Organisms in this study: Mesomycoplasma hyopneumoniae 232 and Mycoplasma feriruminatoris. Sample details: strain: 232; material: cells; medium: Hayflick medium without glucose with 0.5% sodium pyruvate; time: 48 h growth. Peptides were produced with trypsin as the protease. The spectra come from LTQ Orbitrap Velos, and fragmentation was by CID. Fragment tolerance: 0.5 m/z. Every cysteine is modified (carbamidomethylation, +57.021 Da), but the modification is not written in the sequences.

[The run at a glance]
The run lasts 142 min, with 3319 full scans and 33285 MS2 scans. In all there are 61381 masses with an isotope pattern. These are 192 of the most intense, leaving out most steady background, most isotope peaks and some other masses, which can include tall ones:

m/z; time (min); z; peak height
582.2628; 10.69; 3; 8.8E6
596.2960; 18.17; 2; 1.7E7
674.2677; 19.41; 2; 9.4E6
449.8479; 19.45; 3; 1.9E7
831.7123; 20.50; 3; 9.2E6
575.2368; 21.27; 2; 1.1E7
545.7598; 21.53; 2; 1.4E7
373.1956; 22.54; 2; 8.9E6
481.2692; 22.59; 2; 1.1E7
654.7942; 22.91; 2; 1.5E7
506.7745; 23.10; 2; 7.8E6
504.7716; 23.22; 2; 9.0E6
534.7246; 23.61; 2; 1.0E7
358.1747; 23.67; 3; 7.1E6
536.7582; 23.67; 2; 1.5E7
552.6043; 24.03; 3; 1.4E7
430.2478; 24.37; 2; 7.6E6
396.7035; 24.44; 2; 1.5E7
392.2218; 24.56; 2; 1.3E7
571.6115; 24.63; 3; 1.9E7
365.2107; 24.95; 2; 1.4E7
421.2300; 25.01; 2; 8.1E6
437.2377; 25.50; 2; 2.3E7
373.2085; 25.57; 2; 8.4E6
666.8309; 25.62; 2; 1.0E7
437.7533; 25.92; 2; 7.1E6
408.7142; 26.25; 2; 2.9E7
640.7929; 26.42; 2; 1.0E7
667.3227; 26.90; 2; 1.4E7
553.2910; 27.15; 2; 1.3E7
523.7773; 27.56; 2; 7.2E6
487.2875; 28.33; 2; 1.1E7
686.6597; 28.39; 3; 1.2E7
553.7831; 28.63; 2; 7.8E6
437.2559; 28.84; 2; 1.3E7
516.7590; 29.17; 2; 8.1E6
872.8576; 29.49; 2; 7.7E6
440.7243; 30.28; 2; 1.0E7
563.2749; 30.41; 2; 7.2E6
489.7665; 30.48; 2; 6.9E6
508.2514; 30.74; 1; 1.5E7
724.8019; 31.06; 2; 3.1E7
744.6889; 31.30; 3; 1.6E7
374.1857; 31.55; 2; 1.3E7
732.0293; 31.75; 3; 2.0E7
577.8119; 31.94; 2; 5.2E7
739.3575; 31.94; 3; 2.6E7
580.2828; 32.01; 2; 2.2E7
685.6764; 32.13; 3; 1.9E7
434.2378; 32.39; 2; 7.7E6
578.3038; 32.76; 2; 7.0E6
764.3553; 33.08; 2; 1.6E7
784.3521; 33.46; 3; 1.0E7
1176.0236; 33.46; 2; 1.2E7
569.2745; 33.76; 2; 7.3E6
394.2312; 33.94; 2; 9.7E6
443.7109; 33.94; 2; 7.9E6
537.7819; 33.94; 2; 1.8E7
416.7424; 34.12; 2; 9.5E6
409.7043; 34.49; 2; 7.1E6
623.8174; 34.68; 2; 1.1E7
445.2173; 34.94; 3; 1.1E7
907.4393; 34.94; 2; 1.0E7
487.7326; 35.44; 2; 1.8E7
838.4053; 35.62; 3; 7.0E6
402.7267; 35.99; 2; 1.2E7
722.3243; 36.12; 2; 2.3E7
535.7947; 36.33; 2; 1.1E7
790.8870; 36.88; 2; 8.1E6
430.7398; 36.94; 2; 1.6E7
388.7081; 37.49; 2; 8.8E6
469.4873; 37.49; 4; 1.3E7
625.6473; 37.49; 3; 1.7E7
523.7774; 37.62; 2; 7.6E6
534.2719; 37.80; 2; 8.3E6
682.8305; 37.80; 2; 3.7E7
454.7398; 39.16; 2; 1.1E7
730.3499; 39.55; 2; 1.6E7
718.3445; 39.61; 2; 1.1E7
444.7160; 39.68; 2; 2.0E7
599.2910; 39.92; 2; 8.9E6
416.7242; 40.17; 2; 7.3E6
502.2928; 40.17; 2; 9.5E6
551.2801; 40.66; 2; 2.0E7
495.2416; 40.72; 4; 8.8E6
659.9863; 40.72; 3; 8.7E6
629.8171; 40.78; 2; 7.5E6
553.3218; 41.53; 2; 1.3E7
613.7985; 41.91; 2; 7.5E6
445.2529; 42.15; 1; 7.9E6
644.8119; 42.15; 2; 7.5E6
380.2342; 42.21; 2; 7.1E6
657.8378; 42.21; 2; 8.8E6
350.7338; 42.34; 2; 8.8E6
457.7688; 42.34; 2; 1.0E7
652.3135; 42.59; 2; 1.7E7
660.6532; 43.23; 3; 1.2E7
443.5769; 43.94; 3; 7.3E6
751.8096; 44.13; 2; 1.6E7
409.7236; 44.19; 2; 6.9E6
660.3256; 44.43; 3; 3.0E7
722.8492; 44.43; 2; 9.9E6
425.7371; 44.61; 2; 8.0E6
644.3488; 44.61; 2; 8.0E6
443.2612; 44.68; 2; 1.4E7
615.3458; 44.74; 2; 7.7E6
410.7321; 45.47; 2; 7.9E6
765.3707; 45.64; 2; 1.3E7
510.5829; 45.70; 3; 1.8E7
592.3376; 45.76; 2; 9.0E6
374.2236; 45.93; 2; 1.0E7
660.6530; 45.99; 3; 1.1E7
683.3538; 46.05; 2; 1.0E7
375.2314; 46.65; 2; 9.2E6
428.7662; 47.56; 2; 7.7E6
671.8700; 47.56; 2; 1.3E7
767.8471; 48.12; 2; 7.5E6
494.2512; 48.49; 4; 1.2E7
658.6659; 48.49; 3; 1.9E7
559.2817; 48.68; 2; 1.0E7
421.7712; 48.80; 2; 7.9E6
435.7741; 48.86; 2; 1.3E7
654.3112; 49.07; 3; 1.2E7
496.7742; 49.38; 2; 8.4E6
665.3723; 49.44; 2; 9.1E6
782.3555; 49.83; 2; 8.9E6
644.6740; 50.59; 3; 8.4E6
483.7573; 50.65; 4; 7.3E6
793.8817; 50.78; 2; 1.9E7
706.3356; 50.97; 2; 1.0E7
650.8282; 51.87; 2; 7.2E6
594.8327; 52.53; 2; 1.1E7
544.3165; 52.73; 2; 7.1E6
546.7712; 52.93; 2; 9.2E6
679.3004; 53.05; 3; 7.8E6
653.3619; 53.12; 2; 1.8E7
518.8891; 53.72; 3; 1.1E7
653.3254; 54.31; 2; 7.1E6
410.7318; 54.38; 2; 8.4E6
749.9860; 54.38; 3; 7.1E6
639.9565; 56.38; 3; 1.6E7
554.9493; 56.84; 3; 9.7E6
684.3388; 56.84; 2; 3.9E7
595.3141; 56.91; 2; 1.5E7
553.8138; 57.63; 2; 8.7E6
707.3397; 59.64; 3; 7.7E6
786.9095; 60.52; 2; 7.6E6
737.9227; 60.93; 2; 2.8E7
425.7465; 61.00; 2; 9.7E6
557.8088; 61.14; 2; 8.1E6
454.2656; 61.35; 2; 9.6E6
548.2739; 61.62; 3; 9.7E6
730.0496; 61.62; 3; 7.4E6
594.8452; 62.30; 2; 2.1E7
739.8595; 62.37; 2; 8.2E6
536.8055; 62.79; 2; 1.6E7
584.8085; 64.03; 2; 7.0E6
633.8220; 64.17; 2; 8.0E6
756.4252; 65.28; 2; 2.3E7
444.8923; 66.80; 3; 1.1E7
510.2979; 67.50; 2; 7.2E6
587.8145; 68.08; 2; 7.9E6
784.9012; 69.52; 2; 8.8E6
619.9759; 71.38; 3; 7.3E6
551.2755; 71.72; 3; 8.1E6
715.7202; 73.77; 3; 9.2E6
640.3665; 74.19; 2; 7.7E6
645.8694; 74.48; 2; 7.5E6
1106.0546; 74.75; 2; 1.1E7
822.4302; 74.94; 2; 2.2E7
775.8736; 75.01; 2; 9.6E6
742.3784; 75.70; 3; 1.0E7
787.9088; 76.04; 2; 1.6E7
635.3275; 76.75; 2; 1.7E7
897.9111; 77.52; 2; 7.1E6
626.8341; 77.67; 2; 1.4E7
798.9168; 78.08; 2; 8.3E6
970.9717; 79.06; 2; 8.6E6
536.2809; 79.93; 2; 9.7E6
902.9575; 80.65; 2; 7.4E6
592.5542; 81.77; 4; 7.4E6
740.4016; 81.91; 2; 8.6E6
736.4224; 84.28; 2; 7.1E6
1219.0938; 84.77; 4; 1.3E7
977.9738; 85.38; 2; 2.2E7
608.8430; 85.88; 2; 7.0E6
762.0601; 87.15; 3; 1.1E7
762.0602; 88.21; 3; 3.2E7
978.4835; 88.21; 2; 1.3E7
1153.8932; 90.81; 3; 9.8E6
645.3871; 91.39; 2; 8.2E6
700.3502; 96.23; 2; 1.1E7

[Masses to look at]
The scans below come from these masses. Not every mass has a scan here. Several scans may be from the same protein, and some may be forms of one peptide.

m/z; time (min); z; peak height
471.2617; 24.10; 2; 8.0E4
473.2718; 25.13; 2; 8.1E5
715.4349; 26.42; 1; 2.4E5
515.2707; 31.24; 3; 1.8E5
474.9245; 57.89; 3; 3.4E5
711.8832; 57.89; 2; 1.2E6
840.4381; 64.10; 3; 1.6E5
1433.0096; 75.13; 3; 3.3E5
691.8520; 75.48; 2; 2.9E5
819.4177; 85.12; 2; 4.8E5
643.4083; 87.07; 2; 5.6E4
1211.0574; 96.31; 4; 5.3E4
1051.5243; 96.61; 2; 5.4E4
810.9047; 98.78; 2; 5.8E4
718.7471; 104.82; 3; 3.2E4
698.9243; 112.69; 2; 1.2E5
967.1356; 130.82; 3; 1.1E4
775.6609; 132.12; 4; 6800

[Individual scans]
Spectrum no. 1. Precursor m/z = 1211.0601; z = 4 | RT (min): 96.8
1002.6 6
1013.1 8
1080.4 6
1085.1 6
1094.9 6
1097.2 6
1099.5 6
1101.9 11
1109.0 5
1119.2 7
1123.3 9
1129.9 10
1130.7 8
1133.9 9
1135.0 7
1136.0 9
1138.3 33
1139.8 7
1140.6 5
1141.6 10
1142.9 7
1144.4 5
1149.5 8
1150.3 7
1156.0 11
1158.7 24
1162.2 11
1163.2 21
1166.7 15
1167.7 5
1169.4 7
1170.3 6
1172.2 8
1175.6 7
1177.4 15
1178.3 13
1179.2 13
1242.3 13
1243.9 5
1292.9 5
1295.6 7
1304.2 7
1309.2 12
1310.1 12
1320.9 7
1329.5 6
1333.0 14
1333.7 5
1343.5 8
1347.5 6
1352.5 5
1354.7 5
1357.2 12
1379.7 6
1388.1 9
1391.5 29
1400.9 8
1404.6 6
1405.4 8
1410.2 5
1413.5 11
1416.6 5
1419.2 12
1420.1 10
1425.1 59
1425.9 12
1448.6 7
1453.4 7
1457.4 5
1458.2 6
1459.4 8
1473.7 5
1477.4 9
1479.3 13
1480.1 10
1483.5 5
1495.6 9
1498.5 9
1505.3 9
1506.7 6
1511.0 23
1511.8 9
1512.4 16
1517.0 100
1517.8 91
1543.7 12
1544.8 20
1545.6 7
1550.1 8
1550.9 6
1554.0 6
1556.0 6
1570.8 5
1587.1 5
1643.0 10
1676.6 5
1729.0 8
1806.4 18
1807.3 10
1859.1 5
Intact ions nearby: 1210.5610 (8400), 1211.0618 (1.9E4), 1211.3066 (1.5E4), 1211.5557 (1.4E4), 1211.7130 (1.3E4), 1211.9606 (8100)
ID: none found

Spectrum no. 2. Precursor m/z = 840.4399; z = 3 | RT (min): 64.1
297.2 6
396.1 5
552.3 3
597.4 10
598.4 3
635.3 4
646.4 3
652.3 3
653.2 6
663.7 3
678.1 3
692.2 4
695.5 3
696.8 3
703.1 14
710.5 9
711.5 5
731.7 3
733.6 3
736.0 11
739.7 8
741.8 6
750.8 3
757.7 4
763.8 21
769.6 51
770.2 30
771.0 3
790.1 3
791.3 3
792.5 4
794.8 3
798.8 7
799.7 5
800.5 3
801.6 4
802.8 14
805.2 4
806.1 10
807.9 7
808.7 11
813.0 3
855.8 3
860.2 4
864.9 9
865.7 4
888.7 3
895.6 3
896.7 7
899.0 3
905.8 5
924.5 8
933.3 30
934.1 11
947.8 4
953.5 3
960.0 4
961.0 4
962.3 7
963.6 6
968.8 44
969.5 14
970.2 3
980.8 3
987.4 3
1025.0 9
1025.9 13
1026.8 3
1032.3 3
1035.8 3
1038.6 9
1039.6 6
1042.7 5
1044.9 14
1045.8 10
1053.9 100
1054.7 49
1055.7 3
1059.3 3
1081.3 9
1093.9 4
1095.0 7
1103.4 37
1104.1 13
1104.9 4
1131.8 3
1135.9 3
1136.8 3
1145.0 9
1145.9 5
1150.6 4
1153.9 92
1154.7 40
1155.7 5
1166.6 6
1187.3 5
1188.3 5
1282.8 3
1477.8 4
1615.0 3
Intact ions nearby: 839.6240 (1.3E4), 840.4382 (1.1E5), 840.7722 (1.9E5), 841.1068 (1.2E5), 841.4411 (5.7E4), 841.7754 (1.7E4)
ID: NVTVGIAHIHSSHQNTIISFTDK [0.99]
Protein: Small ribosomal subunit protein uS11 (rpsK, Q601J0, Mesomycoplasma hyopneumoniae)
Annotated peaks:
* 297.2 = b(3)-H2O
* 597.4 = y(5)
* 598.4 = y(5)+i
* 652.3 = y(11)²⁺
* 703.1 = y(19)³⁺
* 710.5 = y(6)
* 711.5 = y(6)+i
* 736.0 = y(20)³⁺
* 739.7 = y(13)²⁺
* 769.6 = y(21)³⁺
* 792.5 = b(8)
* 802.8 = y(22)³⁺
* 807.9 = y(14)²⁺
* 864.9 = y(15)²⁺
* 933.3 = y(16)²⁺
* 968.8 = y(17)²⁺
* 1025.0 = y(18)²⁺
* 1038.6 = y(9)
* 1039.6 = y(9)+i
* 1042.7 = b(10)
* 1044.9 = y(19)-H2O²⁺ or y(19)-NH3²⁺
* 1053.9 = y(19)²⁺
* 1103.4 = y(20)²⁺
* 1145.0 = y(21)-H2O²⁺ or y(21)-NH3²⁺
* 1153.9 = y(21)²⁺
* 1166.6 = y(10)
* 1187.3 = b(22)²⁺
* 1477.8 = y(13)

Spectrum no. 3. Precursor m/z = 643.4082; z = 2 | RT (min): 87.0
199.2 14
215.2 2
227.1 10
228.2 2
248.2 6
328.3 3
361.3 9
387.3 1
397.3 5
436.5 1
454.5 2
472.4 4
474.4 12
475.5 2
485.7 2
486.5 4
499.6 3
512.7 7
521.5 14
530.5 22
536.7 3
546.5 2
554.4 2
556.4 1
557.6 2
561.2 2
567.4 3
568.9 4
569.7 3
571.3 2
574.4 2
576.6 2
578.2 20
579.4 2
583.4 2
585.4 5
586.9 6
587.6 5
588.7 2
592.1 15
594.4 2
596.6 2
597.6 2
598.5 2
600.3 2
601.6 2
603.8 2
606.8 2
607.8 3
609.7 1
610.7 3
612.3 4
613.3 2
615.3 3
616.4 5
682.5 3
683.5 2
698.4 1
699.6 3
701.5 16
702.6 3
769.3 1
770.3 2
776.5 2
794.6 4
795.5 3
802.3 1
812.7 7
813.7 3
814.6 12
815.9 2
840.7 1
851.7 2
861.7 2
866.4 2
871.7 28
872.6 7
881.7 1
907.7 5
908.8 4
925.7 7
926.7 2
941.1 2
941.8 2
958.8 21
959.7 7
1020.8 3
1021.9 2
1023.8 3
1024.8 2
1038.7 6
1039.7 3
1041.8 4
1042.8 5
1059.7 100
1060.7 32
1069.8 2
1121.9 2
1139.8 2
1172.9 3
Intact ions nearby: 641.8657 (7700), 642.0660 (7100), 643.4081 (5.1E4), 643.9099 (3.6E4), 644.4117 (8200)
ID: IITSGLNILLTK [0.99]
Protein: Small ribosomal subunit protein uS11 (rpsK, Q601J0, Mesomycoplasma hyopneumoniae)
Annotated peaks:
* 199.2 = a(2)
* 227.1 = b(2)
* 248.2 = y(2)
* 328.3 = b(3)
* 361.3 = y(3)
* 397.3 = b(4)-H2O
* 472.4 = b(5)
* 474.4 = y(4)
* 475.5 = y(4)+i
* 521.5 = y(10)-H2O²⁺
* 530.5 = y(10)²⁺
* 567.4 = b(6)-H2O
* 578.2 = y(11)-H2O²⁺
* 585.4 = b(6)
* 682.5 = b(7)-NH3
* 699.6 = b(7)
* 701.5 = y(6)
* 702.6 = y(6)+i
* 794.6 = b(8)-H2O
* 812.7 = b(8)
* 813.7 = b(8)+i
* 814.6 = y(7)
* 871.7 = y(8)
* 872.6 = y(8)+i
* 925.7 = b(9)
* 926.7 = b(9)+i
* 958.8 = y(9)
* 959.7 = y(9)+i
* 1020.8 = b(10)-H2O
* 1021.9 = b(10)-H2O+i
* 1038.7 = b(10)
* 1039.7 = b(10)+i
* 1041.8 = y(10)-H2O
* 1042.8 = y(10)-NH3
* 1059.7 = y(10)
* 1060.7 = y(10)+i
* 1139.8 = b(11)

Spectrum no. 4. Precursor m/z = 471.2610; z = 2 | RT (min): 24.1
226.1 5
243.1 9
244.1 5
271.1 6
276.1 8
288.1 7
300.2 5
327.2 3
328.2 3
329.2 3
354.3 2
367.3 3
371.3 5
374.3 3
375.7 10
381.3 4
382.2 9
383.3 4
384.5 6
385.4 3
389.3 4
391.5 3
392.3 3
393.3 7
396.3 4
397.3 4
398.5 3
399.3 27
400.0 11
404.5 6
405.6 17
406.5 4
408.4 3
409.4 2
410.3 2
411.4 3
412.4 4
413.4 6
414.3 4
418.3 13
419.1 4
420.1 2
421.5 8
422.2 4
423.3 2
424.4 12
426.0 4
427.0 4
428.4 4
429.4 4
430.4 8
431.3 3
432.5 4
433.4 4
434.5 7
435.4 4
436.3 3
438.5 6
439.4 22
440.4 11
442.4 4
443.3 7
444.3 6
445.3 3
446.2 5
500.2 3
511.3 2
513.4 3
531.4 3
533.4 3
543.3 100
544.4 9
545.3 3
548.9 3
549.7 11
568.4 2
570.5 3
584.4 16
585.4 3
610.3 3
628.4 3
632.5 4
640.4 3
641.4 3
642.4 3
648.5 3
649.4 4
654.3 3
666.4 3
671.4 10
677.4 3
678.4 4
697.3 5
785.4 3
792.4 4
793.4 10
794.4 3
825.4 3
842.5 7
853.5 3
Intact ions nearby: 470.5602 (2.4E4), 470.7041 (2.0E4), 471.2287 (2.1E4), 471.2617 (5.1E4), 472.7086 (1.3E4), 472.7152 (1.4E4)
ID: VGNQPGITR [0.99]
Protein: Ribosome biogenesis GTPase A (mhp294, Q601A8, Mesomycoplasma hyopneumoniae)
Annotated peaks:
* 243.1 = a(3)
* 271.1 = b(3)
* 276.1 = y(2)
* 382.2 = b(4)-NH3
* 389.3 = y(3)
* 399.3 = b(4)
* 446.2 = y(4)
* 543.3 = y(5)
* 544.4 = y(5)+i
* 649.4 = b(7)-NH3
* 666.4 = b(7)
* 671.4 = y(6)
* 785.4 = y(7)
* 825.4 = y(8)-NH3
* 842.5 = y(8)

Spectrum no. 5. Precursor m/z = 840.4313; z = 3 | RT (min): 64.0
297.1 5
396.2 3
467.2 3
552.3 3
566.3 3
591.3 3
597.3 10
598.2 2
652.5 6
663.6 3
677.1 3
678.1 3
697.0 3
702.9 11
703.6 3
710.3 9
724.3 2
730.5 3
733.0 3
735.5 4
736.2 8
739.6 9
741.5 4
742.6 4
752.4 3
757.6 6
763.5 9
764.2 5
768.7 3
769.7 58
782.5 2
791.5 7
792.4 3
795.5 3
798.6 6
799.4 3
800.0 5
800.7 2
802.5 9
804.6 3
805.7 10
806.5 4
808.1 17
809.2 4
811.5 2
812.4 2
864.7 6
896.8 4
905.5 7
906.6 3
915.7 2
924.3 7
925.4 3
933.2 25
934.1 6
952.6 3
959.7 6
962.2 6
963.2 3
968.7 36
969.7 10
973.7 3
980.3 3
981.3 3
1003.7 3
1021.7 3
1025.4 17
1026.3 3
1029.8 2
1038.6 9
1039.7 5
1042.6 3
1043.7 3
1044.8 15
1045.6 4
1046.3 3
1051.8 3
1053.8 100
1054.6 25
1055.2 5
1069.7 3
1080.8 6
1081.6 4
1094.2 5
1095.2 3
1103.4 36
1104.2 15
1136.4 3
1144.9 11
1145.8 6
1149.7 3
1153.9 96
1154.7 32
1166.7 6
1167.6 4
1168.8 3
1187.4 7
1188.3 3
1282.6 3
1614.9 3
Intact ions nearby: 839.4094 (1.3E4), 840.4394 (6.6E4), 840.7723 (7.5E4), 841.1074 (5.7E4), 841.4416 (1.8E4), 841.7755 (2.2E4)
Same precursor as scan 2 and at about the same time. Shared peaks include that scan's y(17)²⁺, y(19)²⁺, y(19)³⁺, y(20)²⁺, y(20)³⁺, y(21)²⁺, y(21)³⁺ and y(22)³⁺.
ID: NVTVGIAHIHSSHQNTIISFTDK [0.90]
Protein: Small ribosomal subunit protein uS11 (rpsK, Q601J0, Mesomycoplasma hyopneumoniae)
Annotated peaks:
* 297.1 = b(3)-H2O
* 597.3 = y(5)
* 598.2 = y(5)+i
* 652.5 = y(11)²⁺
* 702.9 = y(19)³⁺
* 710.3 = y(6)
* 736.2 = y(20)³⁺
* 739.6 = y(13)²⁺
* 741.5 = b(14)²⁺
* 763.5 = y(21)-H2O³⁺
* 769.7 = y(21)³⁺
* 802.5 = y(22)³⁺
* 808.1 = y(14)²⁺
* 933.2 = y(16)²⁺
* 968.7 = y(17)²⁺
* 1025.4 = y(18)²⁺ or b(10)-NH3
* 1038.6 = y(9)
* 1039.7 = y(9)+i
* 1042.6 = b(10)
* 1044.8 = y(19)-H2O²⁺
* 1053.8 = y(19)²⁺
* 1103.4 = y(20)²⁺
* 1144.9 = y(21)-H2O²⁺
* 1153.9 = y(21)²⁺
* 1166.7 = y(10)
* 1167.6 = y(10)+i
* 1614.9 = y(14)

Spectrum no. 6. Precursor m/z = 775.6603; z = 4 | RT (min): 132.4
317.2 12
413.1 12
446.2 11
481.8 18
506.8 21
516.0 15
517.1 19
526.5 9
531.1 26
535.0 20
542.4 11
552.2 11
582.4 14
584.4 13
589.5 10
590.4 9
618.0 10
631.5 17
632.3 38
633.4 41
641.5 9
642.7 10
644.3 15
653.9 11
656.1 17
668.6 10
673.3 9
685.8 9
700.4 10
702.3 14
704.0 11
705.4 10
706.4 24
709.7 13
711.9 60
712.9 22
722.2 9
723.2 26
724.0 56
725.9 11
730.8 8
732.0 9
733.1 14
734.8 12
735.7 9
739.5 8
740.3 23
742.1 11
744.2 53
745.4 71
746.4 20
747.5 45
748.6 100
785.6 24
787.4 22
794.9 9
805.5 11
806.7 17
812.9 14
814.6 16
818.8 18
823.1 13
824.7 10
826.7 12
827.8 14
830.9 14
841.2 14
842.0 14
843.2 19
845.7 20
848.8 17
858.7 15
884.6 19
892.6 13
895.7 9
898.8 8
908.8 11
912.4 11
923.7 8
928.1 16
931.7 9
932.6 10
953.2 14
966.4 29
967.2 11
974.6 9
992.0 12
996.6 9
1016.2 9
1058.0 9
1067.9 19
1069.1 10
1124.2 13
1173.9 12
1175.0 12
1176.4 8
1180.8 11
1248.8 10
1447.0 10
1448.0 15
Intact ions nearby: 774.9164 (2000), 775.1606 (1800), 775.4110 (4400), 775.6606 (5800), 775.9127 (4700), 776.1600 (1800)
ID: none found

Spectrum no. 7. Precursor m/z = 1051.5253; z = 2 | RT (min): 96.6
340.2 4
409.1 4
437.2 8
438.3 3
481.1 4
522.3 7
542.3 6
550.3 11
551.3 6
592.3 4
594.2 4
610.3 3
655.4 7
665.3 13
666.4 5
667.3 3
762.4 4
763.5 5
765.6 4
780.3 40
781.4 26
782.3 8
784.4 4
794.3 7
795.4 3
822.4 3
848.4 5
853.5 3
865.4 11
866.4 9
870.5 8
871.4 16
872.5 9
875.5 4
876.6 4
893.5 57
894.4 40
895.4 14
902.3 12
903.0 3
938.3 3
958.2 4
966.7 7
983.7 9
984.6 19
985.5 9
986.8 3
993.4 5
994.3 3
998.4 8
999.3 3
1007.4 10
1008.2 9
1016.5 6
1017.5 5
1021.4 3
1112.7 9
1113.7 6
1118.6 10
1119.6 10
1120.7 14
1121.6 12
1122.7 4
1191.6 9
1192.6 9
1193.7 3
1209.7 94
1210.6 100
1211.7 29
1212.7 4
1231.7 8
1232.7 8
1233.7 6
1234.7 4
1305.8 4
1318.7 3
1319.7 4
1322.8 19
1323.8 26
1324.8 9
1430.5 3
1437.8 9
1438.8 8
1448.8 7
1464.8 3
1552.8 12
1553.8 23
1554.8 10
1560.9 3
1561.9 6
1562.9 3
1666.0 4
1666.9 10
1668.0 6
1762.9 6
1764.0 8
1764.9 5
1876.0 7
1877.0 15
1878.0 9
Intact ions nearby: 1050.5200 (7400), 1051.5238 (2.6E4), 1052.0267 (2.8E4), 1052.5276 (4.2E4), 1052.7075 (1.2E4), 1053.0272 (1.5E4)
ID: AVEHLDDLPGALSELSDLHA [0.99]
Annotated peaks:
* 340.2 = y(3)
* 437.2 = b(4)
* 522.3 = a(5)
* 542.3 = y(5)
* 550.3 = b(5)
* 655.4 = y(6)
* 665.3 = b(6)
* 666.4 = b(6)+i
* 762.4 = b(7)-H2O
* 780.3 = b(7)
* 784.4 = y(7)
* 853.5 = y(8)-H2O
* 865.4 = a(8)
* 871.4 = y(8)
* 872.5 = y(8)+i
* 875.5 = b(8)-H2O
* 893.5 = b(8)
* 894.4 = b(8)+i
* 902.3 = y(17)²⁺
* 984.6 = y(9)
* 985.5 = y(9)+i
* 1112.7 = y(11)
* 1113.7 = y(11)+i
* 1118.6 = b(11)
* 1191.6 = y(12)-H2O
* 1192.6 = y(12)-H2O+i
* 1209.7 = y(12)
* 1231.7 = b(12)
* 1318.7 = b(13)
* 1322.8 = y(13)
* 1437.8 = y(14)
* 1438.8 = y(14)+i
* 1552.8 = y(15)
* 1560.9 = b(15)
* 1666.0 = y(16)
* 1762.9 = b(17)
* 1876.0 = b(18)

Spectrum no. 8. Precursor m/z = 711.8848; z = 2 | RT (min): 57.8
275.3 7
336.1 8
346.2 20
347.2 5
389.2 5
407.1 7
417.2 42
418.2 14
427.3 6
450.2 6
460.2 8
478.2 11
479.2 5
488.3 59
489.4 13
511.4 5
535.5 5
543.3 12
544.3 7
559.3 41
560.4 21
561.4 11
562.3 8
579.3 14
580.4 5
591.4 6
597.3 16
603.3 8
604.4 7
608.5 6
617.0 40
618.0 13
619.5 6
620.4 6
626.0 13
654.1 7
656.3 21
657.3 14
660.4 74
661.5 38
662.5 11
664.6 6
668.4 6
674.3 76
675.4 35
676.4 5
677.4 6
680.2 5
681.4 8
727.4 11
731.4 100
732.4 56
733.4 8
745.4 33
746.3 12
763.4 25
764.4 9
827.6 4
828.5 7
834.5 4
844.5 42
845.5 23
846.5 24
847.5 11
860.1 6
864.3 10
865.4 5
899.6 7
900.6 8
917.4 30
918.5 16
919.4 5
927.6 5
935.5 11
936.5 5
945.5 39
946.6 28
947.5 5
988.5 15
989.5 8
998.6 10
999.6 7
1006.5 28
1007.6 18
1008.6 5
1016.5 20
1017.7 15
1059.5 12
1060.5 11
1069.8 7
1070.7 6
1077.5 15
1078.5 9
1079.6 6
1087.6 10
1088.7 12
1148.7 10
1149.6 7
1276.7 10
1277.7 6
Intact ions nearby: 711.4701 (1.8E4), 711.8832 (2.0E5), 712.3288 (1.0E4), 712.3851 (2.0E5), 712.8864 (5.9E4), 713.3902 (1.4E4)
ID: TAYAATLATAAAAQK [0.99]
Protein: Small ribosomal subunit protein uS11 (rpsK, Q601J0, Mesomycoplasma hyopneumoniae)
Annotated peaks:
* 275.3 = y(2)
* 336.1 = b(3)
* 346.2 = y(3)
* 389.2 = b(4)-H2O
* 407.1 = b(4)
* 417.2 = y(4)
* 418.2 = y(4)+i
* 450.2 = a(5)
* 460.2 = b(5)-H2O
* 478.2 = b(5)
* 479.2 = b(5)+i
* 488.3 = y(5)
* 489.4 = y(5)+i
* 559.3 = y(6)
* 579.3 = b(6)
* 580.4 = b(6)+i
* 626.0 = y(13)²⁺
* 660.4 = y(7)
* 661.5 = y(7)+i
* 674.3 = b(7)-H2O
* 675.4 = b(7)-H2O+i
* 731.4 = y(8)
* 732.4 = y(8)+i
* 745.4 = b(8)-H2O
* 746.3 = b(8)-H2O+i
* 763.4 = b(8)
* 764.4 = b(8)+i
* 844.5 = y(9)
* 845.5 = y(9)+i
* 846.5 = b(9)-H2O
* 847.5 = b(9)-H2O+i
* 864.3 = b(9)
* 865.4 = b(9)+i
* 917.4 = b(10)-H2O
* 918.5 = b(10)-H2O+i
* 927.6 = y(10)-H2O
* 935.5 = b(10)
* 936.5 = b(10)+i
* 945.5 = y(10)
* 946.6 = y(10)+i
* 988.5 = b(11)-H2O
* 989.5 = b(11)-H2O+i
* 998.6 = y(11)-H2O
* 1006.5 = b(11)
* 1007.6 = b(11)+i
* 1016.5 = y(11)
* 1017.7 = y(11)+i
* 1059.5 = b(12)-H2O
* 1077.5 = b(12)
* 1078.5 = b(12)+i
* 1087.6 = y(12)
* 1148.7 = b(13)
* 1149.6 = b(13)+i
* 1276.7 = b(14)
* 1277.7 = b(14)+i

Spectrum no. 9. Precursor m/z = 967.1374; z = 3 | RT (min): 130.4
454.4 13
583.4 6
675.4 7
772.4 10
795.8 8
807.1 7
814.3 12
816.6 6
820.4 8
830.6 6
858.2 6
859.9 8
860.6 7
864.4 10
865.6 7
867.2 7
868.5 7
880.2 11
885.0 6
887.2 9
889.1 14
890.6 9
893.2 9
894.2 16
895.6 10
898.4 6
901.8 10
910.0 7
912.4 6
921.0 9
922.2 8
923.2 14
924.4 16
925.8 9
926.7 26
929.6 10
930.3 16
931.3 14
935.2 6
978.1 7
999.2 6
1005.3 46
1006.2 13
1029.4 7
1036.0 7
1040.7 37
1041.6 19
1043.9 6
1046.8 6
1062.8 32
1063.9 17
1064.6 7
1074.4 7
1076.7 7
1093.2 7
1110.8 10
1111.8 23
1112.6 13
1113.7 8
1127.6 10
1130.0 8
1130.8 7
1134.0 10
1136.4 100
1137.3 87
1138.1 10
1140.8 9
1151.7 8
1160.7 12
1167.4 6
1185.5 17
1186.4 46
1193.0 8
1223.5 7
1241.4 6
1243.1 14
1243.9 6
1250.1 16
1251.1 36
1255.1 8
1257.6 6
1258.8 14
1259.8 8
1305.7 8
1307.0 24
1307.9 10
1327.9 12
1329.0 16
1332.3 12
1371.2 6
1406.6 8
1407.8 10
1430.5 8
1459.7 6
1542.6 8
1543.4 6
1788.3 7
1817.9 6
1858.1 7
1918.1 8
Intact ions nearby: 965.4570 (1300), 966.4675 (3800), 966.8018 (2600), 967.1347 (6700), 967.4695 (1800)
ID: no reliable match

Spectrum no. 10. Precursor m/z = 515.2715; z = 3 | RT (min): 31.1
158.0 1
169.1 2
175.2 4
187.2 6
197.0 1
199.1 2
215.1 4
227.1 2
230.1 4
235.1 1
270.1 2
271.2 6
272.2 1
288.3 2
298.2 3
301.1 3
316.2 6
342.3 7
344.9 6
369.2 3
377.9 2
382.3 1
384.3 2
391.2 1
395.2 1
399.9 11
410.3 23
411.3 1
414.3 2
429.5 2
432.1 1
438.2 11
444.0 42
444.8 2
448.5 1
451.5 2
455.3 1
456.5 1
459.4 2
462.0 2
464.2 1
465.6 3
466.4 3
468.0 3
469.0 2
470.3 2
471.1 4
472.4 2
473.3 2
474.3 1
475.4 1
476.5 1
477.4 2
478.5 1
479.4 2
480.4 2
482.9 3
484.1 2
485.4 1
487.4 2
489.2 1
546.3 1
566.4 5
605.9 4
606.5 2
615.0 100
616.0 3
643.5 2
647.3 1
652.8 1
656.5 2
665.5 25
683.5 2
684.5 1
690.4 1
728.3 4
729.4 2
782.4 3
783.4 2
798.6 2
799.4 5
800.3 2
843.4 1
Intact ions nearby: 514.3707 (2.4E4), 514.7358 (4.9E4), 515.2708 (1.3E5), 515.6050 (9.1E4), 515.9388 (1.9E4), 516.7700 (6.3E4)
ID: DVTPVPHN(deam)GTRPPR [0.95]
Protein: Small ribosomal subunit protein uS11 (rpsK, Q601J0, Mesomycoplasma hyopneumoniae)
Annotated peaks:
* 175.2 = y(1)
* 187.2 = a(2)
* 215.1 = b(2)
* 298.2 = b(3)-H2O
* 316.2 = b(3)
* 369.2 = y(3)
* 399.9 = y(7)²⁺
* 410.3 = y(11)³⁺
* 438.2 = y(12)-H2O³⁺
* 444.0 = y(12)³⁺
* 566.4 = y(10)²⁺
* 615.0 = y(11)²⁺
* 665.5 = y(12)²⁺
* 683.5 = y(6)
* 684.5 = y(6)+i
* 728.3 = b(7)-H2O
* 729.4 = b(7)-H2O+i

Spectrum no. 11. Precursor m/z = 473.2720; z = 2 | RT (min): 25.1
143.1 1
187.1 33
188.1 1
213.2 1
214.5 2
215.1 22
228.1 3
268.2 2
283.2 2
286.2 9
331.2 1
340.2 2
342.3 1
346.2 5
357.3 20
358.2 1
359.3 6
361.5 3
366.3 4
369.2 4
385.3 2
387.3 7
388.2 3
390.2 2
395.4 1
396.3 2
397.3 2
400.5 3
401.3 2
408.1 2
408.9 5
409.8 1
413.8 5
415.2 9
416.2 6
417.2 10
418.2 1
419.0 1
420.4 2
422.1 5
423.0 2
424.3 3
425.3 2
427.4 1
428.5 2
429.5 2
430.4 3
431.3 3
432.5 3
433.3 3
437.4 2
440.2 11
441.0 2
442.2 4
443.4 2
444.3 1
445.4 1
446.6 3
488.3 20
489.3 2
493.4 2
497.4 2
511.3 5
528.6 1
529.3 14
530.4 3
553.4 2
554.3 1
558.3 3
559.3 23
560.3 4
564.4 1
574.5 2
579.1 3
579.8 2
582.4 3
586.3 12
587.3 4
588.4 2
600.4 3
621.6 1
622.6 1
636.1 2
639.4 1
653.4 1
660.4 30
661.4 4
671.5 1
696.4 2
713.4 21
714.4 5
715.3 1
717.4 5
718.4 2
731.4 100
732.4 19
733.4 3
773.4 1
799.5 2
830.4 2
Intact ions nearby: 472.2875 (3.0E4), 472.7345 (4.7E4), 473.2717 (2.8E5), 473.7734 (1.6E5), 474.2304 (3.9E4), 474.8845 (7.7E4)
Compared with scan 8, this peptide measures about 477.23 Da lighter. The peaks in common include that scan's y(3), y(4), y(5), y(6), y(7) and y(8). Shifted by that mass: scan 8's b(8) to 286.2 (b(3) here), b(9) to 387.3 (b(4) here), b(11) to 529.3 (b(6) here), b(12) to 600.4 (b(7) here).
ID: TLATAAAAQK [0.99]
Protein: Small ribosomal subunit protein uS11 (rpsK, Q601J0, Mesomycoplasma hyopneumoniae)
Annotated peaks:
* 187.1 = a(2)
* 215.1 = b(2)
* 286.2 = b(3)
* 346.2 = y(3)
* 357.3 = y(8)-H2O²⁺
* 359.3 = a(4)
* 366.3 = y(8)²⁺
* 369.2 = b(4)-H2O
* 387.3 = b(4)
* 417.2 = y(4)
* 418.2 = y(4)+i
* 440.2 = b(5)-H2O
* 488.3 = y(5)
* 489.3 = y(5)+i
* 511.3 = b(6)-H2O
* 529.3 = b(6)
* 530.4 = b(6)+i
* 559.3 = y(6)
* 560.3 = y(6)+i
* 582.4 = b(7)-H2O
* 600.4 = b(7)
* 660.4 = y(7)
* 661.4 = y(7)+i
* 713.4 = y(8)-H2O
* 731.4 = y(8)
* 732.4 = y(8)+i

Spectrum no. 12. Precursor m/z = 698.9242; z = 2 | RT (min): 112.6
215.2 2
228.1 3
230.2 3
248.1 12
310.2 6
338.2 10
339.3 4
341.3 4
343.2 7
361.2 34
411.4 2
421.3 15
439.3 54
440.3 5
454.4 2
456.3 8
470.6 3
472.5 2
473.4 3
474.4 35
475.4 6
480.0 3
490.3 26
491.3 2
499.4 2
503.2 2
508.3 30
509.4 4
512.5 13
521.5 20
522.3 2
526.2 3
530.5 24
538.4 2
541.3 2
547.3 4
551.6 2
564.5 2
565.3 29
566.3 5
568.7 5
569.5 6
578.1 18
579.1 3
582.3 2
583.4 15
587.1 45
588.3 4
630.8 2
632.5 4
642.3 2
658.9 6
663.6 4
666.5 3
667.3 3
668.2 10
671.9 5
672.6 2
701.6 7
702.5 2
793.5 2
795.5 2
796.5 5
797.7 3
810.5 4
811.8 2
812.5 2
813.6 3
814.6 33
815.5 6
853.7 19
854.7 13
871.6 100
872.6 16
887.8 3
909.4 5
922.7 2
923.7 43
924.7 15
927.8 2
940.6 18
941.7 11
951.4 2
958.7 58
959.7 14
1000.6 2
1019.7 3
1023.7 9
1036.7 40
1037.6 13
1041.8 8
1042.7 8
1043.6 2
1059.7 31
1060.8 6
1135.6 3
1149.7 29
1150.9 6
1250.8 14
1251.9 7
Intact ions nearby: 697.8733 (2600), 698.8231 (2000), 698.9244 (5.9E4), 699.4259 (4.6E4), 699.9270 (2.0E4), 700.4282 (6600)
Compared with scan 3, this peptide measures about 111.03 Da heavier. The peaks in common include that scan's y(3), y(4), y(6), y(7), y(8), y(9), y(10) and y(10)²⁺. Shifted by that mass: scan 3's b(2) to 338.2 (b(3) here), b(3) to 439.3 (b(4) here), b(5) to 583.4 (b(6) here), b(7) to 810.5 (b(8) here), b(8) to 923.7 (b(9) here).
ID: (pyro)-QIITSGLNILLTK [0.99]
Protein: Small ribosomal subunit protein uS11 (rpsK, Q601J0, Mesomycoplasma hyopneumoniae)
Annotated peaks:
* 230.2 = y(2)-H2O
* 248.1 = y(2)
* 310.2 = a(3)
* 338.2 = b(3)
* 361.2 = y(3)
* 421.3 = b(4)-H2O
* 439.3 = b(4)
* 440.3 = b(4)+i
* 456.3 = y(4)-H2O
* 474.4 = y(4)
* 475.4 = y(4)+i
* 480.0 = y(9)²⁺
* 508.3 = b(5)-H2O
* 521.5 = y(10)-H2O²⁺
* 530.5 = y(10)²⁺
* 565.3 = b(6)-H2O
* 569.5 = y(5)-H2O
* 578.1 = y(11)-H2O²⁺
* 583.4 = b(6)
* 587.1 = y(11)²⁺
* 701.6 = y(6)
* 702.5 = y(6)+i
* 793.5 = b(8)-NH3
* 796.5 = y(7)-H2O
* 810.5 = b(8)
* 814.6 = y(7)
* 815.5 = y(7)+i
* 853.7 = y(8)-H2O
* 854.7 = y(8)-H2O+i
* 871.6 = y(8)
* 872.6 = y(8)+i
* 923.7 = b(9)
* 924.7 = b(9)+i
* 940.6 = y(9)-H2O
* 941.7 = y(9)-H2O+i
* 958.7 = y(9)
* 959.7 = y(9)+i
* 1019.7 = b(10)-NH3
* 1036.7 = b(10)
* 1037.6 = b(10)+i
* 1059.7 = y(10)
* 1060.8 = y(10)+i
* 1149.7 = b(11)
* 1150.9 = b(11)+i
* 1250.8 = b(12)
* 1251.9 = b(12)+i

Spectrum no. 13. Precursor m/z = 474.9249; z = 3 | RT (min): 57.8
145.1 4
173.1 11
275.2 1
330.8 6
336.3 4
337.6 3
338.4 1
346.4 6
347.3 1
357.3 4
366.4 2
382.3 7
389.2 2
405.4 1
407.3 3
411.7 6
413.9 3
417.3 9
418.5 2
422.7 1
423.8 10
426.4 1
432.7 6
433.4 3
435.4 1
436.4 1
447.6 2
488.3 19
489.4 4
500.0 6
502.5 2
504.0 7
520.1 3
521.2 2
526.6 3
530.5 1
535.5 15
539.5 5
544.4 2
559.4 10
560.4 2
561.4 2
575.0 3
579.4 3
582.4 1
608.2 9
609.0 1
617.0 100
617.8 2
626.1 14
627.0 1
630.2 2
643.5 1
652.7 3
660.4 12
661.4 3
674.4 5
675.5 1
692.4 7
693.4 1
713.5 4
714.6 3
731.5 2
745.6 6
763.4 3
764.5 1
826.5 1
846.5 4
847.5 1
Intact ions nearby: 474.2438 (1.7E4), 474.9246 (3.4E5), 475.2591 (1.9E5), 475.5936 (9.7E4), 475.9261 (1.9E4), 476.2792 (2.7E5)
The same neutral mass as scan 8, in a different charge state and at about the same time. The peaks in common include that scan's b(8), y(3), y(4), y(5), y(6), y(7), y(8) and y(13)²⁺.
ID: TAYAATLATAAAAQK [0.99]
Protein: Small ribosomal subunit protein uS11 (rpsK, Q601J0, Mesomycoplasma hyopneumoniae)
Annotated peaks:
* 145.1 = a(2)
* 173.1 = b(2)
* 330.8 = y(7)²⁺
* 336.3 = b(3)
* 346.4 = y(3)
* 382.3 = b(8)²⁺
* 407.3 = b(4)
* 417.3 = y(4)
* 418.5 = y(4)+i
* 423.8 = b(9)-H2O²⁺
* 488.3 = y(5)
* 489.4 = y(5)+i
* 504.0 = b(11)²⁺
* 535.5 = y(12)-H2O²⁺
* 539.5 = b(12)²⁺
* 559.4 = y(6)
* 560.4 = y(6)+i
* 561.4 = b(6)-H2O
* 575.0 = b(13)²⁺
* 579.4 = b(6)
* 617.0 = y(13)-H2O²⁺
* 626.1 = y(13)²⁺
* 660.4 = y(7)
* 674.4 = b(7)-H2O
* 675.5 = b(7)-H2O+i
* 692.4 = b(7)
* 693.4 = b(7)+i
* 731.5 = y(8)
* 763.4 = b(8)
* 764.5 = b(8)+i
* 846.5 = b(9)-H2O
* 847.5 = b(9)-H2O+i

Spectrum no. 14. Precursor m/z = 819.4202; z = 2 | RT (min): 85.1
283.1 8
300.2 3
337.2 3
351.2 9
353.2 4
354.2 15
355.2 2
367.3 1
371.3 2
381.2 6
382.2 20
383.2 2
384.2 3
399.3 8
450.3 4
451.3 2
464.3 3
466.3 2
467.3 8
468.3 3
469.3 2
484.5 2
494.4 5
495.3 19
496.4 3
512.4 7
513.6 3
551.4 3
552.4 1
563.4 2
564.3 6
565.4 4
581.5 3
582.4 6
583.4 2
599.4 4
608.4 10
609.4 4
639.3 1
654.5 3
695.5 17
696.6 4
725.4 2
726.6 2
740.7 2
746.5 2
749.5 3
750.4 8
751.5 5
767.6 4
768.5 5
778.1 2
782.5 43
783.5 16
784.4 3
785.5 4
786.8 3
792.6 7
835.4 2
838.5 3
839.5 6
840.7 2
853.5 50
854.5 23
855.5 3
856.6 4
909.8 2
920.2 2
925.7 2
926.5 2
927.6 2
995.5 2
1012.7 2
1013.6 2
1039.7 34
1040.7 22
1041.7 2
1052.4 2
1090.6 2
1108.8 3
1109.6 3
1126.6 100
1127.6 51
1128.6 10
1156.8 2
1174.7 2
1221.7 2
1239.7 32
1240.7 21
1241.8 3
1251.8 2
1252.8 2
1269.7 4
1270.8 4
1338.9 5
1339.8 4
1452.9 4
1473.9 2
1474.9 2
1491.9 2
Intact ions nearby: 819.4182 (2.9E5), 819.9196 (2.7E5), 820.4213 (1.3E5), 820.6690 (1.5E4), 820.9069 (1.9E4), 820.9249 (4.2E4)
ID: QGNVISWASSGSIGFK [0.99]
Protein: Small ribosomal subunit protein uS11 (rpsK, Q601J0, Mesomycoplasma hyopneumoniae)
Annotated peaks:
* 283.1 = b(3)-NH3
* 300.2 = b(3)
* 351.2 = y(3)
* 381.2 = b(4)-H2O
* 382.2 = b(4)-NH3
* 383.2 = b(4)-NH3+i
* 399.3 = b(4)
* 464.3 = y(4)
* 484.5 = a(5)
* 494.4 = b(5)-H2O
* 495.3 = b(5)-NH3
* 496.4 = b(5)-NH3+i
* 512.4 = b(5)
* 551.4 = y(5)
* 552.4 = y(5)+i
* 581.5 = b(6)-H2O
* 582.4 = b(6)-NH3
* 583.4 = b(6)-NH3+i
* 599.4 = b(6)
* 608.4 = y(6)
* 609.4 = y(6)+i
* 695.5 = y(7)
* 696.6 = y(7)+i
* 767.6 = b(7)-H2O
* 768.5 = b(7)-NH3
* 782.5 = y(8)
* 783.5 = y(8)+i
* 785.5 = b(7)
* 838.5 = b(8)-H2O
* 839.5 = b(8)-NH3
* 840.7 = b(8)-NH3+i
* 853.5 = y(9)
* 854.5 = y(9)+i
* 856.6 = b(8)
* 1039.7 = y(10)
* 1040.7 = y(10)+i
* 1126.6 = y(11)
* 1127.6 = y(11)+i
* 1221.7 = y(12)-H2O
* 1239.7 = y(12)
* 1240.7 = y(12)+i
* 1269.7 = b(13)-H2O
* 1270.8 = b(13)-NH3
* 1338.9 = y(13)
* 1339.8 = y(13)+i
* 1452.9 = y(14)

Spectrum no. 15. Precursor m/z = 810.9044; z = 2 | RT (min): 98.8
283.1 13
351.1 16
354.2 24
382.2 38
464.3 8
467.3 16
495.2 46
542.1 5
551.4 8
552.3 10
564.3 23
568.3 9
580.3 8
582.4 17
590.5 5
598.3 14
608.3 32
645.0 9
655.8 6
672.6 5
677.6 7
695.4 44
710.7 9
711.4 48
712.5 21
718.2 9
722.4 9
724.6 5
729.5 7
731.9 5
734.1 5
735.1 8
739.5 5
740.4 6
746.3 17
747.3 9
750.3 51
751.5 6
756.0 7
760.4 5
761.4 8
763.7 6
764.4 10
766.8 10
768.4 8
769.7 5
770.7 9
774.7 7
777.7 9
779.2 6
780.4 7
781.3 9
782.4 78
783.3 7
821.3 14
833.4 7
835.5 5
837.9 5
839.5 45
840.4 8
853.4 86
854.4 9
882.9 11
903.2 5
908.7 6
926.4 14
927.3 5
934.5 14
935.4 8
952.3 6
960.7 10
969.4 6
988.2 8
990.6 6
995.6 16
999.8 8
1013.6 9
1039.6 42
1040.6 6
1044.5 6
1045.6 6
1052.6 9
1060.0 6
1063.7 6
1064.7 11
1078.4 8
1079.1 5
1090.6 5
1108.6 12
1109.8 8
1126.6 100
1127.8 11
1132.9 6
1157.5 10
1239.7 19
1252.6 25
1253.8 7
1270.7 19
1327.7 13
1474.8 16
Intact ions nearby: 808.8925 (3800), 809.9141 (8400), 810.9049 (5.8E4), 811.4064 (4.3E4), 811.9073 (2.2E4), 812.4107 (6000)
Compared with scan 14, this peptide measures about 17.03 Da lighter. Shared peaks include that scan's y(5), y(6), y(7), y(8), y(9), y(10), y(11) and y(12). Moved by the same mass: that scan's b(3) to 283.1, b(4) to 382.2, b(5) to 495.2, b(6) to 582.4, b(7) to 768.4.
ID: (pyro)-QGNVISWASSGSIGFK [0.99]
Protein: Small ribosomal subunit protein uS11 (rpsK, Q601J0, Mesomycoplasma hyopneumoniae)
Annotated peaks:
* 283.1 = b(3)
* 351.1 = y(3)
* 354.2 = a(4)
* 382.2 = b(4)
* 464.3 = y(4)
* 467.3 = a(5)
* 495.2 = b(5)
* 551.4 = y(5)
* 564.3 = b(6)-H2O
* 582.4 = b(6)
* 608.3 = y(6)
* 695.4 = y(7)
* 740.4 = a(7)
* 750.3 = b(7)-H2O
* 764.4 = y(8)-H2O
* 768.4 = b(7)
* 782.4 = y(8)
* 783.3 = y(8)+i
* 821.3 = b(8)-H2O
* 835.5 = y(9)-H2O
* 839.5 = b(8)
* 840.4 = b(8)+i
* 853.4 = y(9)
* 854.4 = y(9)+i
* 926.4 = b(9)
* 927.3 = b(9)+i
* 1013.6 = b(10)
* 1039.6 = y(10)
* 1040.6 = y(10)+i
* 1052.6 = b(11)-H2O
* 1108.6 = y(11)-H2O
* 1126.6 = y(11)
* 1157.5 = b(12)
* 1239.7 = y(12)
* 1252.6 = b(13)-H2O
* 1270.7 = b(13)
* 1327.7 = b(14)
* 1474.8 = b(15)

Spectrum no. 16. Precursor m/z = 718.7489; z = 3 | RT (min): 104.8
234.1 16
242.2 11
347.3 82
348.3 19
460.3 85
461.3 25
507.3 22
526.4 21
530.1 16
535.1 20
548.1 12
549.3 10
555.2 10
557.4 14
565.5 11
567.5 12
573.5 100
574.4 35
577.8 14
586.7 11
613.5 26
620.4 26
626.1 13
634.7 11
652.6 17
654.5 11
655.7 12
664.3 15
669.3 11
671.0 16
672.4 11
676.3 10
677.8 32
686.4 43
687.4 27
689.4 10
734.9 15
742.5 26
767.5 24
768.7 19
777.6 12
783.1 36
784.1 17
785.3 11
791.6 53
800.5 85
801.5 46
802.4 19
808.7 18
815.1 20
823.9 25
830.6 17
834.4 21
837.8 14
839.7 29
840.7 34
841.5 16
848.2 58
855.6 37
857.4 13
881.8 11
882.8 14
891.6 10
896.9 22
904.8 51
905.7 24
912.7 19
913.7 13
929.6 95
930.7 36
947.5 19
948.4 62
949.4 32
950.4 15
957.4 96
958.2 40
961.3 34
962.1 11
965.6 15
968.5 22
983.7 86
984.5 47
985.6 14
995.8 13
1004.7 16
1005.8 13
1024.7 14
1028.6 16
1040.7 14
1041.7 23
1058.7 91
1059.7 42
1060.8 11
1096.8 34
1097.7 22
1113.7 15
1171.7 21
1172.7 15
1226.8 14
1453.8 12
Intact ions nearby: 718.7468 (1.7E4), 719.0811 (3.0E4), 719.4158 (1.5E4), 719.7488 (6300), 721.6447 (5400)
ID: LKPSLIDSEIEENLLILSK [0.99]
Protein: Ribosome biogenesis GTPase A (mhp294, Q601A8, Mesomycoplasma hyopneumoniae)
Annotated peaks:
* 234.1 = y(2)
* 242.2 = b(2)
* 347.3 = y(3)
* 460.3 = y(4)
* 461.3 = y(4)+i
* 530.1 = y(9)²⁺
* 573.5 = y(5)
* 574.4 = y(5)+i
* 586.7 = y(10)²⁺
* 613.5 = b(11)²⁺
* 652.6 = b(6)
* 677.8 = b(12)²⁺
* 734.9 = b(13)²⁺
* 767.5 = b(7)
* 791.6 = b(14)²⁺
* 800.5 = y(7)
* 801.5 = y(7)+i
* 808.7 = y(14)²⁺
* 848.2 = b(15)²⁺
* 904.8 = b(16)²⁺
* 929.6 = y(8)
* 930.7 = y(8)+i
* 957.4 = y(17)²⁺
* 961.3 = b(17)²⁺
* 965.6 = b(9)-H2O
* 983.7 = b(9)
* 984.5 = b(9)+i
* 1004.7 = b(18)²⁺
* 1058.7 = y(9)
* 1059.7 = y(9)+i
* 1096.8 = b(10)
* 1097.7 = b(10)+i
* 1171.7 = y(10)
* 1172.7 = y(10)+i

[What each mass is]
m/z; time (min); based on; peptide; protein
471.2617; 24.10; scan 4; VGNQPGITR; mhp294
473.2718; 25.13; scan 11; TLATAAAAQK; rpsK
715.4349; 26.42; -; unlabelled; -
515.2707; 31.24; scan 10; DVTPVPHN(deam)GTRPPR; rpsK
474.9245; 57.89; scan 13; TAYAATLATAAAAQK; rpsK
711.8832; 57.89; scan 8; TAYAATLATAAAAQK; rpsK
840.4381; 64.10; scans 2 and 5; NVTVGIAHIHSSHQNTIISFTDK; rpsK
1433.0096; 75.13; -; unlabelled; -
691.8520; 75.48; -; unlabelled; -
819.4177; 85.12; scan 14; QGNVISWASSGSIGFK; rpsK
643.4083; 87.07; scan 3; IITSGLNILLTK; rpsK
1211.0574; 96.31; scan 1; unlabelled; -
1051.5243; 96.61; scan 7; AVEHLDDLPGALSELSDLHA; -
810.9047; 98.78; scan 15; (pyro)-QGNVISWASSGSIGFK; rpsK
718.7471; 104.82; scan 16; LKPSLIDSEIEENLLILSK; mhp294
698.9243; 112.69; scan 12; (pyro)-QIITSGLNILLTK; rpsK
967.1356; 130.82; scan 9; unlabelled; -
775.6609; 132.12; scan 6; unlabelled; -

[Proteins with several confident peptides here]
- Scans 2, 3, 5, 8, 10, 11, 12, 13, 14 and 15: 7 peptides of Small ribosomal subunit protein uS11 (rpsK, Q601J0, Mesomycoplasma hyopneumoniae). These scans cover residues 15-53, 59-73 and 99-125 of its 134 residues.
- Scans 4 and 16: 2 peptides of Ribosome biogenesis GTPase A (mhp294, Q601A8, Mesomycoplasma hyopneumoniae). These scans cover residues 146-154 and 223-241 of its 272 residues.